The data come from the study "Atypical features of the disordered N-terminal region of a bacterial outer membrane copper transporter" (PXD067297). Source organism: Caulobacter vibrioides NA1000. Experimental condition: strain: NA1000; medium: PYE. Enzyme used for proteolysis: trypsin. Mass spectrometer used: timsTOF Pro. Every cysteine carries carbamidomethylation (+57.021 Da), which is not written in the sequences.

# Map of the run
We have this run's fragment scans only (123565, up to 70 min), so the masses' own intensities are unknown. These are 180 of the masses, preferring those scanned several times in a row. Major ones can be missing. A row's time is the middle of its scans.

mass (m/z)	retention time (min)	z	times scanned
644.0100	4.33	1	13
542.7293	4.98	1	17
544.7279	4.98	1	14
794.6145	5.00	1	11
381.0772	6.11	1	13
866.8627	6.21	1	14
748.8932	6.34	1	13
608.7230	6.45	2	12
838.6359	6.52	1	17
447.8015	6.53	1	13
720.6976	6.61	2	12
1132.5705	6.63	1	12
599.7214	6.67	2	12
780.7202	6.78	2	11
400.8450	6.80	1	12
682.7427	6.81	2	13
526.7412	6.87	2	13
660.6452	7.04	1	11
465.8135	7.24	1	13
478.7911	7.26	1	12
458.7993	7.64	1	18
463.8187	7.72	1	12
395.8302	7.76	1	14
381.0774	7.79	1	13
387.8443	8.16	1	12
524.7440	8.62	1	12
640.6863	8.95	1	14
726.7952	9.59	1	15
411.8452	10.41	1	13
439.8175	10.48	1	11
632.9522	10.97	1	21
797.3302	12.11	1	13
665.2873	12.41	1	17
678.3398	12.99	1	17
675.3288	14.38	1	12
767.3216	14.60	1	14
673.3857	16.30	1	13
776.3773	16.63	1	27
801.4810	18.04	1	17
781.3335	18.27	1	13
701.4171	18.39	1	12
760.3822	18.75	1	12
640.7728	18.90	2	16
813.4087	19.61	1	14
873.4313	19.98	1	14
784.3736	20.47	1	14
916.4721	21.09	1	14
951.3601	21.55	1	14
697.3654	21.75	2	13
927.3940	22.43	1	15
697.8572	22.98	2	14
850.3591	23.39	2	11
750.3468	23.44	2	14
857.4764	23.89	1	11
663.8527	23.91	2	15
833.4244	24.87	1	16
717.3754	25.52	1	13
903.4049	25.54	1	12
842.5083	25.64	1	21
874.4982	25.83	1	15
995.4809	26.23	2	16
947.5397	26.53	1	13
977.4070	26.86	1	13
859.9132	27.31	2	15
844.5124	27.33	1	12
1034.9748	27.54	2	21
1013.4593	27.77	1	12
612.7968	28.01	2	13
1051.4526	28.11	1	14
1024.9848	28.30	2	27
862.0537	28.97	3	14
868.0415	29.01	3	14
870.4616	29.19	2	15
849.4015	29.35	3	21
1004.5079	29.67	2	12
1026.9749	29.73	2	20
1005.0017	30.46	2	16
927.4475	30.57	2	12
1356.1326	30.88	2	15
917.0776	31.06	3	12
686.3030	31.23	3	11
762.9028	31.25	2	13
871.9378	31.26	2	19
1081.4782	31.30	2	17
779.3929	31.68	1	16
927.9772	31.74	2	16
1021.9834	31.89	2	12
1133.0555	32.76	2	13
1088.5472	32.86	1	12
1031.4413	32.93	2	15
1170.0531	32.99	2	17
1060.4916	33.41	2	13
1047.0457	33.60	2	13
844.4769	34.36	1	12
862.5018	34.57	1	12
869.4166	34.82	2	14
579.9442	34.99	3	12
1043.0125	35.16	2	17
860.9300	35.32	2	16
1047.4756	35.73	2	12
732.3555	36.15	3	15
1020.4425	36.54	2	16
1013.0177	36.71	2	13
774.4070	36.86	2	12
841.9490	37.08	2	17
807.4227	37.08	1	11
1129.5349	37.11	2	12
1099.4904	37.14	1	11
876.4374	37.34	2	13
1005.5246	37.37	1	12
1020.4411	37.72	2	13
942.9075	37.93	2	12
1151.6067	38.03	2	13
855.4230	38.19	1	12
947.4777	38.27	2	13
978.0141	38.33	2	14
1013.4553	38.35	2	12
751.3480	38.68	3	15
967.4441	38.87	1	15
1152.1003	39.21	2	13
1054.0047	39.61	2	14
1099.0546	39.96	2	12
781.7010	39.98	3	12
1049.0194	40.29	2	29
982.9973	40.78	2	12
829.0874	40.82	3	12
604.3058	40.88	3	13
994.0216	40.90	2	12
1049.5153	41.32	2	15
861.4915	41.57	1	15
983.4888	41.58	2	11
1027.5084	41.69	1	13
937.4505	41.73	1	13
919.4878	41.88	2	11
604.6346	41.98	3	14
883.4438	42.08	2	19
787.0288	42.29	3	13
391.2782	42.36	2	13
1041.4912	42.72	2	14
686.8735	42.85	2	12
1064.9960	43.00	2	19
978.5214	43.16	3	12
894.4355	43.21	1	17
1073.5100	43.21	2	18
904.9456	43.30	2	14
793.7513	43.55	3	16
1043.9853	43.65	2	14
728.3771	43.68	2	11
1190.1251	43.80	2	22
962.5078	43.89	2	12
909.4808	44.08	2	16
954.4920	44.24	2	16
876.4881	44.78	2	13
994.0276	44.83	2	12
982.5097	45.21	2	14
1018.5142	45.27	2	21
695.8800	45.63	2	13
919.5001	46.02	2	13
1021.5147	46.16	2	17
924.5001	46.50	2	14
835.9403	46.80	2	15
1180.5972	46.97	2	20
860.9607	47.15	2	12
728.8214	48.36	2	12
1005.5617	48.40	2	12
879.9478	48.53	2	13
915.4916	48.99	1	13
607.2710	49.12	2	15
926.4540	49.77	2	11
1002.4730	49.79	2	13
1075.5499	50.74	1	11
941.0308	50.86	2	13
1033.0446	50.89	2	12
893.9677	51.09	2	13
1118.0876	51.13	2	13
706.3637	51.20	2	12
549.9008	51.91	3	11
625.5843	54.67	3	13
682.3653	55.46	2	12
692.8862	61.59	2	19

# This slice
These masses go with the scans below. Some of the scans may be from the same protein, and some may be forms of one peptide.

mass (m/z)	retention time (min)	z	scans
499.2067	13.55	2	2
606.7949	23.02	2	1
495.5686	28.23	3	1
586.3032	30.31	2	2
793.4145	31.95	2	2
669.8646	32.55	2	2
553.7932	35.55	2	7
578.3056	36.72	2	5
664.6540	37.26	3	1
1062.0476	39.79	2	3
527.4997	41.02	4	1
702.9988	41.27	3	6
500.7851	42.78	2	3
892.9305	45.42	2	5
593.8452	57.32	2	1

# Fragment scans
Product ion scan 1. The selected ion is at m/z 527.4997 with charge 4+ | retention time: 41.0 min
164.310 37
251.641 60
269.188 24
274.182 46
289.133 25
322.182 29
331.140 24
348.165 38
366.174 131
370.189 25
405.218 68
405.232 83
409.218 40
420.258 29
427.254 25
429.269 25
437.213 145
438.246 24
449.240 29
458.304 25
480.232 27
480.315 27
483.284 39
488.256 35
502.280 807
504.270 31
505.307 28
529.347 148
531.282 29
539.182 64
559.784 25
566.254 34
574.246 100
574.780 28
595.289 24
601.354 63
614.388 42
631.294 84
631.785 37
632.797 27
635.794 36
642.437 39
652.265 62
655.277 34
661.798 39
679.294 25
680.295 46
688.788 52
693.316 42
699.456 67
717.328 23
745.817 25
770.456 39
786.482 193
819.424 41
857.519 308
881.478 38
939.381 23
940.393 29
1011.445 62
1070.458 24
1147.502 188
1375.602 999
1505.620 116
Labelled peaks: 274.182 [y2 +VR], 405.232 [y3 +M], 502.280 [y4 +P], 251.641 [y4++], 601.354 [y5 +V], 635.794 [y12++], 366.174 [b3 +DIH], 437.213 [b4 +A], 1375.602 [b13], 348.165 [b3-H2O], 819.424 [b7-H2O], 679.294 [b13-H2O++], 409.218 [a4]
Interpretation: DIHAWTLGGHGDDMVPMVR (confidence 0.90)

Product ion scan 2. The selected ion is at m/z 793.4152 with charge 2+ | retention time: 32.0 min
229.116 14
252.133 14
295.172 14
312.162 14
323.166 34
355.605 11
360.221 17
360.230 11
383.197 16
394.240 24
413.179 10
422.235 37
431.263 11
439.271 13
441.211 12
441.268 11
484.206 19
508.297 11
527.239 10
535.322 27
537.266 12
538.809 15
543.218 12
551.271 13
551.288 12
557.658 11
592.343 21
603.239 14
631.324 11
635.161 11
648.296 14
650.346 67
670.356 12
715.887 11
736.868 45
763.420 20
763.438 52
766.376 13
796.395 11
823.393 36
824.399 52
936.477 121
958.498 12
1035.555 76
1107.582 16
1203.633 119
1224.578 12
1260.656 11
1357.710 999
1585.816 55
Labelled peaks: 360.221 [y4], 431.263 [y5 +A], 766.376 [y8 +DGY], 823.393 [y9 +G], 936.477 [y10 +I], 1035.555 [y11 +V], 1203.633 [y13 +PA], 1260.656 [y14 +G], 1357.710 [y15 +P], 736.868 [y16++ +D], 229.116 [b2 +ID], 383.197 [b4 +PG], 551.288 [b6 +PA], 650.346 [b7 +V], 763.438 [b8 +I], 670.356 [y15-H2O++], 1585.816 [prec], 252.133 [int. PGP], 535.322 [int. PGPAVI]
Interpretation: IDPGPAVIGDGYAAAAK (confidence 0.99)

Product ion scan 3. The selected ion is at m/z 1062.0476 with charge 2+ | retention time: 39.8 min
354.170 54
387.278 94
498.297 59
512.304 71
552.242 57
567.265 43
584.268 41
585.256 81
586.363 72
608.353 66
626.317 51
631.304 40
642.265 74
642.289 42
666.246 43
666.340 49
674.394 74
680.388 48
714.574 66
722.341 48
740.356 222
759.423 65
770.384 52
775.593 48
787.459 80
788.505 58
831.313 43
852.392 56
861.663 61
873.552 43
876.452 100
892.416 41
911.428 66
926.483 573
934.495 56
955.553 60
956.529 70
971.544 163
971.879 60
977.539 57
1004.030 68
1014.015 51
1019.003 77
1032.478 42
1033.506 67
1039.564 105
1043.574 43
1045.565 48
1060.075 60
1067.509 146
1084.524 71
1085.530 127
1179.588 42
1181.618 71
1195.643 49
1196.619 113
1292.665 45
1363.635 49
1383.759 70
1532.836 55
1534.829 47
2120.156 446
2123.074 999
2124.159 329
Labelled peaks: 387.278 [y3 +VLR], 926.483 [y9], 1039.564 [y10 +I], 1195.643 [y12 +GV], 1383.759 [y14 +TS], 876.452 [y18++], 584.268 [b6], 740.356 [b8 +GV], 1084.524 [b12], 722.341 [b8-H2O], 911.428 [b10-NH3], 1067.509 [b12-NH3], 1179.588 [b13-H2O], 2123.074 [prec]
Interpretation: VASNPDGVTSGVIPGGPCAVLR (confidence 0.90)

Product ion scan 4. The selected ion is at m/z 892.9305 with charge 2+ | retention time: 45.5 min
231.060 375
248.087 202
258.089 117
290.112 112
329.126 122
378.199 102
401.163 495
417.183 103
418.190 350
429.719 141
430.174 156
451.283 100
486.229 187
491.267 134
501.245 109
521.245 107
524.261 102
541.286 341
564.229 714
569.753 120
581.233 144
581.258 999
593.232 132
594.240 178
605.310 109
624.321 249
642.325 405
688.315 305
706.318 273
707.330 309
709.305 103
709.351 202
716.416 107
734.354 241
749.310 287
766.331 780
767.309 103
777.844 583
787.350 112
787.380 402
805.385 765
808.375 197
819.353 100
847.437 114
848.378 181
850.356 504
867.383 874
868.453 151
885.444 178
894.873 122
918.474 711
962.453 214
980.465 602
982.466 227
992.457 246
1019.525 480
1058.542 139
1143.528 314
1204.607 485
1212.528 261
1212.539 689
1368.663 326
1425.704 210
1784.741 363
Labelled peaks: 248.087 [y2 +ND], 418.190 [y4 +GL], 581.258 [y5 +Y], 709.305 [y6 +Q], 766.331 [y7 +G], 867.383 [y8 +T], 980.465 [y9 +L], 1143.528 [y10 +Y], 541.286 [b5], 642.325 [b6 +T], 805.385 [b7 +Y], 918.474 [b8 +L], 1019.525 [b9 +T], 1204.607 [b11 +GQ], 231.060 [y2-NH3], 401.163 [y4-NH3], 564.229 [y5-NH3], 749.310 [y7-NH3], 850.356 [y8-NH3], 962.453 [y9-H2O], 624.321 [b6-H2O], 787.380 [b7-H2O], 1058.542 [b10-H2O], 258.089 [int. PC], 329.126 [int. PCA], 378.199 [int. TYL], 430.174 [int. PCAT], 706.318 [int. PCATYL]
Interpretation: VLPCATYLTGQYGLND (confidence 0.99)

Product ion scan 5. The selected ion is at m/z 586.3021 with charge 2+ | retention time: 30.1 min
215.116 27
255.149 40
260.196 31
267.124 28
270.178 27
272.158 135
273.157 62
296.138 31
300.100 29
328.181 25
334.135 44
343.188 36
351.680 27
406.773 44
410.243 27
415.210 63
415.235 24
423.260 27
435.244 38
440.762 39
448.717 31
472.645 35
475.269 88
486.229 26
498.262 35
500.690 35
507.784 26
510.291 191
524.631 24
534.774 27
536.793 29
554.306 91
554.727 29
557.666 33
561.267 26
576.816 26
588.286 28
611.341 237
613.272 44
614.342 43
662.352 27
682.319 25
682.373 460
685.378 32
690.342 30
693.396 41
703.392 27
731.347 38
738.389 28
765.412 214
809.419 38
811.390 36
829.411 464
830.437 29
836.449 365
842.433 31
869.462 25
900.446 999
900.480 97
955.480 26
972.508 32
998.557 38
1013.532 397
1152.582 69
Labelled peaks: 260.196 [y2 +LK], 423.260 [y3 +Y], 510.291 [y4 +S], 611.341 [y5 +T], 682.373 [y6 +A], 829.411 [y7 +M[+15.9949]], 415.210 [y7++], 900.446 [y8 +A], 1013.532 [y9 +I], 272.158 [b3 +SAI], 561.267 [b6 +AM[+15.9949]A], 765.412 [y7-CH4SO], 811.390 [y7-H2O], 836.449 [y8-CH4SO], 498.262 [y9-H2O++], 731.347 [b8-H2O], 554.306 [prec-CH4SO++]
Interpretation: SAIAM[+15.9949]ATSYLK (confidence 0.99)

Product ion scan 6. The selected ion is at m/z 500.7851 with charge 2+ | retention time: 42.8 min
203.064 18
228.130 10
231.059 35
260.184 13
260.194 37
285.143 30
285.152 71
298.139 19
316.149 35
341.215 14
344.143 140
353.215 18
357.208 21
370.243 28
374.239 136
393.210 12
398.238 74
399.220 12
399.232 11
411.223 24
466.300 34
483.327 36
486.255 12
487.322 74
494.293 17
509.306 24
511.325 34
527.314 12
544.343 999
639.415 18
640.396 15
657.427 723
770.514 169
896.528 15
Labelled peaks: 260.194 [y2 +LK], 374.239 [y3 +N], 487.322 [y4 +I], 544.343 [y5 +G], 657.427 [y6 +L], 770.514 [y7 +L], 231.059 [b2 +DD], 344.143 [b3 +L], 357.208 [y3-NH3], 527.314 [y5-NH3], 640.396 [y6-NH3], 203.064 [a2], 316.149 [a3], 285.152 [int. GIN], 341.215 [int. INL], 398.238 [int. LGIN], 399.220 [int. DLLG]
Interpretation: DDLLGINLK (confidence 0.99)

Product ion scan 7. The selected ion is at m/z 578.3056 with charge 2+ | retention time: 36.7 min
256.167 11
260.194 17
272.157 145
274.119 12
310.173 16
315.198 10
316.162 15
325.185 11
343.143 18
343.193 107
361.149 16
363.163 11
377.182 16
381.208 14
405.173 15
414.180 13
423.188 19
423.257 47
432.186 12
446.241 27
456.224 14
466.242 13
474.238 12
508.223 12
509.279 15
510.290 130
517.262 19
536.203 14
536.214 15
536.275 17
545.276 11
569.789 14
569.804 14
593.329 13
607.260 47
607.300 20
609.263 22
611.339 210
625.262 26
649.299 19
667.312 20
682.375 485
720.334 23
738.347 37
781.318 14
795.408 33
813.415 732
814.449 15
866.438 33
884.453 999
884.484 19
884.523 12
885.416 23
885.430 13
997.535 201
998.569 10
Relative to scan 5, the neutral mass is about 15.99 Da lighter. Recurring here: that scan's b3, y2, y3, y4, y5 and y6. Shifted by that mass: scan 5's b6 to 545.276, y7 to 813.415, y8 to 884.453, y9 to 997.535.
Labelled peaks: 260.194 [y2 +LK], 423.257 [y3 +Y], 510.290 [y4 +S], 611.339 [y5 +T], 682.375 [y6 +A], 813.415 [y7 +M], 884.453 [y8 +A], 997.535 [y9 +I], 272.157 [b3 +SAI], 343.193 [b4 +A], 474.238 [b5 +M], 545.276 [b6 +A], 593.329 [y5-H2O], 795.408 [y7-H2O], 866.438 [y8-H2O], 325.185 [b4-H2O], 456.224 [b5-H2O], 446.241 [a5], 569.789 [prec-NH3++], 256.167 [int. AIA], 274.119 [int. AMA], 423.188 [int. ATSY]
Interpretation: SAIAMATSYLK (confidence 0.99)

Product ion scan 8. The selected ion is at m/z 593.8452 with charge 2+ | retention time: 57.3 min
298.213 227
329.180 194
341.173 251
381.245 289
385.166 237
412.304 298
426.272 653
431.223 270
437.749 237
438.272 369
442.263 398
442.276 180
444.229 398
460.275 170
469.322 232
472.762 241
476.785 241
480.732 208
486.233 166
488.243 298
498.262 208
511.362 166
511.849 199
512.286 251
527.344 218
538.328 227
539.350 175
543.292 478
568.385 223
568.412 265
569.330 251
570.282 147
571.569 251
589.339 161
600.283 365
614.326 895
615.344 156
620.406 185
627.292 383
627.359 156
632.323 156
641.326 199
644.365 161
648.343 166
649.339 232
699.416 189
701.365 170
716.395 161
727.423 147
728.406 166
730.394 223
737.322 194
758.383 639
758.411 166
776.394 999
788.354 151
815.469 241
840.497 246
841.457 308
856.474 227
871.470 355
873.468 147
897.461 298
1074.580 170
Labelled peaks: 460.275 [y5], 648.343 [y7 +GM], 776.394 [y9 +GA], 298.213 [b3 +IAL], 539.350 [b6 +IGA], 727.423 [b8 +GM], 840.497 [b9 +I], 329.180 [y4-H2O], 442.263 [y5-H2O], 701.365 [y8-H2O], 758.383 [y9-H2O], 871.470 [y10-H2O], 511.362 [a6], 699.416 [a8]
Interpretation: IALIGAGMIGGTL (confidence 0.70)

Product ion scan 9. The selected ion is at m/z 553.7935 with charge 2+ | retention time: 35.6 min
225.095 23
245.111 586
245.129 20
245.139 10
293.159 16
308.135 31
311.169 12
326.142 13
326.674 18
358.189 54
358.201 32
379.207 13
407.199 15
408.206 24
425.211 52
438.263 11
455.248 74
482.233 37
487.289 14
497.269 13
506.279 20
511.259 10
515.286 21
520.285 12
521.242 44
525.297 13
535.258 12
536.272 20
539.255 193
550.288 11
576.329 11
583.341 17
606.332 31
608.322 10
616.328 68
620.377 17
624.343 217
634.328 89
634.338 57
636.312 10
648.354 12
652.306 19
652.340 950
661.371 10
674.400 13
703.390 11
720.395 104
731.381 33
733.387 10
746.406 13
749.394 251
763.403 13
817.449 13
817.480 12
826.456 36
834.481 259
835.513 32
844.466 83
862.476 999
Labelled peaks: 245.111 [y2 +PE], 358.201 [y3 +L], 455.248 [y4 +P], 225.095 [b2 +HS], 326.142 [b3 +T], 425.211 [b4 +V], 482.233 [b5 +G], 539.255 [b6 +G], 652.340 [b7 +L], 326.674 [b7++], 749.394 [b8 +P], 862.476 [b9 +L], 308.135 [b3-H2O], 407.199 [b4-H2O], 521.242 [b6-H2O], 634.328 [b7-H2O], 731.381 [b8-H2O], 844.466 [b9-H2O], 511.259 [a6], 624.343 [a7], 834.481 [a9]
Interpretation: HSTVGGLPLPE (confidence 0.99)

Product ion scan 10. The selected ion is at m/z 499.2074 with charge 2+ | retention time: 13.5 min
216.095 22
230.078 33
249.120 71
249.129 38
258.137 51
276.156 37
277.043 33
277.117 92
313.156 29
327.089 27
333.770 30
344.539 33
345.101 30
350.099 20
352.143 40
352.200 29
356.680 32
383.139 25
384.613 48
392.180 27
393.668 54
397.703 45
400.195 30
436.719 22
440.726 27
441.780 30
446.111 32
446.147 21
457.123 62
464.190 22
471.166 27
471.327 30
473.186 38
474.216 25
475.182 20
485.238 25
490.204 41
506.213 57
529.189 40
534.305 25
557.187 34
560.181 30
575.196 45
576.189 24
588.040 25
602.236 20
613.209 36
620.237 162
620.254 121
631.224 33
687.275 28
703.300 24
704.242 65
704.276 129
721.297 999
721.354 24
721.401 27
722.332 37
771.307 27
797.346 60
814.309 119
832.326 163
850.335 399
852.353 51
Labelled peaks: 276.156 [y2 +EK], 506.213 [y4 +DD], 620.254 [y5 +N], 721.297 [y6 +T], 850.335 [y7 +E], 277.117 [b2 +FE], 602.236 [y5-H2O], 703.300 [y6-H2O], 704.276 [y6-NH3], 352.143 [y6-H2O++], 832.326 [y7-H2O], 475.182 [b4-NH3], 704.242 [b6-H2O], 249.120 [a2], 490.204 [prec-H2O++], 230.078 [int. ND]
Interpretation: FETNDDEK (confidence 0.99)

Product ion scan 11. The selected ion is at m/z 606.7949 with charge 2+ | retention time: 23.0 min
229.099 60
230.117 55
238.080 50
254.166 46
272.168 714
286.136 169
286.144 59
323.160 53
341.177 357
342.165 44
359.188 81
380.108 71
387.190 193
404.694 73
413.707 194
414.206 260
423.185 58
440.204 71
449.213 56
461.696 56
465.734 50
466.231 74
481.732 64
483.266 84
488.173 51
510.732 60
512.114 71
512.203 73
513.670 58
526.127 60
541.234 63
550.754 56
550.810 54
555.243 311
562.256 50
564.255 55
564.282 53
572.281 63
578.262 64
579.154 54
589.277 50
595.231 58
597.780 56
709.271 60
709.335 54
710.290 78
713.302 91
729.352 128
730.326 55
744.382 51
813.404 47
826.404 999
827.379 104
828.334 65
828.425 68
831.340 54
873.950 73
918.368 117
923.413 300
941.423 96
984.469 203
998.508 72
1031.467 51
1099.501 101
Labelled peaks: 272.168 [y2 +PR], 729.352 [y6], 413.707 [y7++ +P], 984.469 [y9 +GT], 1099.501 [y10 +D], 286.136 [b3 +LDG], 387.190 [b4 +T], 713.302 [b7 +PND], 826.404 [b8 +L], 941.423 [b9 +D], 404.694 [y7-H2O++], 466.231 [b5-H2O], 923.413 [b9-H2O], 597.780 [prec-H2O++], 555.243 [int. PNDLD]
Interpretation: LDGTPNDLDPR (confidence 0.99)

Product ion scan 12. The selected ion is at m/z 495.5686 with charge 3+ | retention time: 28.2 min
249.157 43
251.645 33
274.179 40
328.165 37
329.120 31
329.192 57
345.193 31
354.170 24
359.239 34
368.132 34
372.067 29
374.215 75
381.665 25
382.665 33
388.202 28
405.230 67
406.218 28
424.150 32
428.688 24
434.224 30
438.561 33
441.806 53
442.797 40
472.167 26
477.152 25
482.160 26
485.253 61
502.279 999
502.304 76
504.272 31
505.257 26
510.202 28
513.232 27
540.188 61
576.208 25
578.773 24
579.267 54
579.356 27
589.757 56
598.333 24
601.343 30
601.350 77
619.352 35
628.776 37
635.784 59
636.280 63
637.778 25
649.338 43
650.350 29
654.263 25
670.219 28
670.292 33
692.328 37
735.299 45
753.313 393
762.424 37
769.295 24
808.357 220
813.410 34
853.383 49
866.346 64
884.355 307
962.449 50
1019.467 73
Against scan 1, this peptide measures about 622.29 Da lighter. Recurring here: scan 1's y3, y4, y4++, y5 and y12++. Moved by the same mass: scan 1's b13 to 753.313 (b8 here).
Labelled peaks: 405.230 [y3 +MVR], 502.279 [y4 +P], 251.645 [y4++], 601.350 [y5 +V], 962.449 [y8 +DDM], 1019.467 [y9 +G], 578.773 [y10++ +H], 635.784 [y12++ +GG], 692.328 [y13++ +L], 753.313 [b8], 884.355 [b9 +M], 388.202 [y3-NH3], 485.253 [y4-NH3], 505.257 [b6-H2O], 735.299 [b8-H2O], 866.346 [b9-H2O]
Interpretation: TLGGHGDDMVPMVR (confidence 0.99)

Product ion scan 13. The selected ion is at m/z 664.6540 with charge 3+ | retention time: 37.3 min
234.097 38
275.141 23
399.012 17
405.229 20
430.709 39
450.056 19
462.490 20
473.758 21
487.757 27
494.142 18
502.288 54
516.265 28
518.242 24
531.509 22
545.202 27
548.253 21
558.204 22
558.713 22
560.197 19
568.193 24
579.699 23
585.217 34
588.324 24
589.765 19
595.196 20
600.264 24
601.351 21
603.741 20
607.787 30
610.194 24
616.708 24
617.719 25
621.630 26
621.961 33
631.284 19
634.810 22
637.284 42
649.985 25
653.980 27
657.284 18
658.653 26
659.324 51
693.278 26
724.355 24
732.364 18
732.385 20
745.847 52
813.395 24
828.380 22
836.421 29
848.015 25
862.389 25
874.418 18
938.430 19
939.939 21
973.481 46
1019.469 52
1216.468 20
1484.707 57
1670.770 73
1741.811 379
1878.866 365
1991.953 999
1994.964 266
Relative to scan 1, this peptide measures about 115.03 Da lighter. Shared peaks include scan 1's y3, y4 and y5.
Labelled peaks: 405.229 [y3 +MVR], 502.288 [y4 +P], 601.351 [y5 +V], 732.385 [y6 +M], 1019.469 [y9 +GDD], 1484.707 [y14], 1670.770 [y15 +W], 1741.811 [y16 +A], 1878.866 [y17 +H], 939.939 [y17++], 973.481 [b9], 745.847 [b14++], 862.389 [y16-H2O++], 658.653 [prec-H2O+++], 1991.953 [prec]
Interpretation: IHAWTLGGHGDDMVPMVR (confidence 0.99)

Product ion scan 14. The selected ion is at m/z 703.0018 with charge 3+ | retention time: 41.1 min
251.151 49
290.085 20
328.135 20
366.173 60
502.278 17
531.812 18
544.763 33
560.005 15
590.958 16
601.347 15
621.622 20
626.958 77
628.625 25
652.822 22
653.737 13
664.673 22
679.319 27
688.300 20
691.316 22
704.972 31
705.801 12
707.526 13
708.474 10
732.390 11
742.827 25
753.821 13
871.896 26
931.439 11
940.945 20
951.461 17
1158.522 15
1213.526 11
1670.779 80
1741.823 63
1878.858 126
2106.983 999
Same neutral mass as scan 1, at another charge and at about the same time. Shared peaks include that scan's b3, y4 and y5.
Labelled peaks: 502.278 [y4], 601.347 [y5 +V], 732.390 [y6 +M], 1213.526 [y11], 1670.779 [y15], 1741.823 [y16 +A], 1878.858 [y17 +H], 626.958 [y17+++], 366.173 [b3 +DIH], 951.461 [b9], 544.763 [b10++ +H], 688.300 [b13++ +GDD], 753.821 [b14++ +M], 2106.983 [prec]
Interpretation: DIHAWTLGGHGDDMVPMVR (confidence 0.99)

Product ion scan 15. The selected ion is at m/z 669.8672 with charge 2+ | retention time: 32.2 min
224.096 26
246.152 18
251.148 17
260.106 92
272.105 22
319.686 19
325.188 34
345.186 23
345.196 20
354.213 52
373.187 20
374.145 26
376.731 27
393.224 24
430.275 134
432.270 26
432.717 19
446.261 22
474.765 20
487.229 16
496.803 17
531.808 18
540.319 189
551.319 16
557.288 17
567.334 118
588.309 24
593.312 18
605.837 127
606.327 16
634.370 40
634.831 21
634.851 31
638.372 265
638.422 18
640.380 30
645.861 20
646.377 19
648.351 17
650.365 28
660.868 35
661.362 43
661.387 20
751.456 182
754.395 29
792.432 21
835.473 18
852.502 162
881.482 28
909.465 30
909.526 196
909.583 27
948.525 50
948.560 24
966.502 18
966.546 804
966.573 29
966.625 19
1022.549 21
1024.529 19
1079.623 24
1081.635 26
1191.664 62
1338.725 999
Labelled peaks: 246.152 [y2 +AR], 430.275 [y4 +IA], 567.334 [y5 +H], 638.372 [y6 +A], 751.456 [y7 +L], 852.502 [y8 +T], 909.526 [y9 +G], 966.546 [y10 +G], 1079.623 [y11 +I], 540.319 [y11++], 605.837 [y12++ +M], 260.106 [b3 +AGM], 373.187 [b4 +I], 487.229 [b6 +GG], 909.465 [b10], 1022.549 [b11 +I], 835.473 [y8-NH3], 446.261 [y9-H2O++], 948.525 [y10-H2O], 474.765 [y10-H2O++], 531.808 [y11-NH3++], 754.395 [b9-H2O], 345.196 [a4], 660.868 [prec-H2O++], 661.362 [prec-NH3++], 1338.725 [prec], 251.148 [int. HI], 393.224 [int. AHIA]
Interpretation: AGMIGGTLAHIAAR (confidence 0.99)

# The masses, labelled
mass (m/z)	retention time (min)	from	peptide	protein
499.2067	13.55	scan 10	FETNDDEK	mdh
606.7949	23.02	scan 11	LDGTPNDLDPR	glnA3
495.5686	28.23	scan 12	TLGGHGDDMVPMVR	mdh
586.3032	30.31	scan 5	SAIAM[+15.9949]ATSYLK	mdh
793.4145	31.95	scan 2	IDPGPAVIGDGYAAAAK	glnA3
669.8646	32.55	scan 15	AGMIGGTLAHIAAR	mdh
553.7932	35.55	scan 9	HSTVGGLPLPE	mdh
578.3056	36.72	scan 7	SAIAMATSYLK	mdh
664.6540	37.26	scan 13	IHAWTLGGHGDDMVPMVR	mdh
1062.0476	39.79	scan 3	VASNPDGVTSGVIPGGPCAVLR	AraC-family transcriptional regulator (A0A0H3CCK2)
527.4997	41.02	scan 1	DIHAWTLGGHGDDMVPMVR	mdh
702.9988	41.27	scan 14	DIHAWTLGGHGDDMVPMVR	mdh
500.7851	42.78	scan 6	DDLLGINLK	mdh
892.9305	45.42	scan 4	VLPCATYLTGQYGLND	mdh
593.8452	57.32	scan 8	IALIGAGMIGGTL (uncertain)	mdh, if the peptide is right

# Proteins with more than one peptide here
- Scans 1, 4, 5, 6, 7, 9, 10, 12, 13, 14 and 15: 9 peptides of Malate dehydrogenase (mdh, B8GVT2). These scans cover residues 11-24, 90-98, 167-196, 238-248, 253-268 and 288-295 of its 320 residues. Scan 8 may belong here too.
- Scans 2 and 11: 2 peptides of Glutamine synthetase (glnA3, A0A0H3CCN7). These scans cover residues 112-122 and 383-399 of its 460 residues.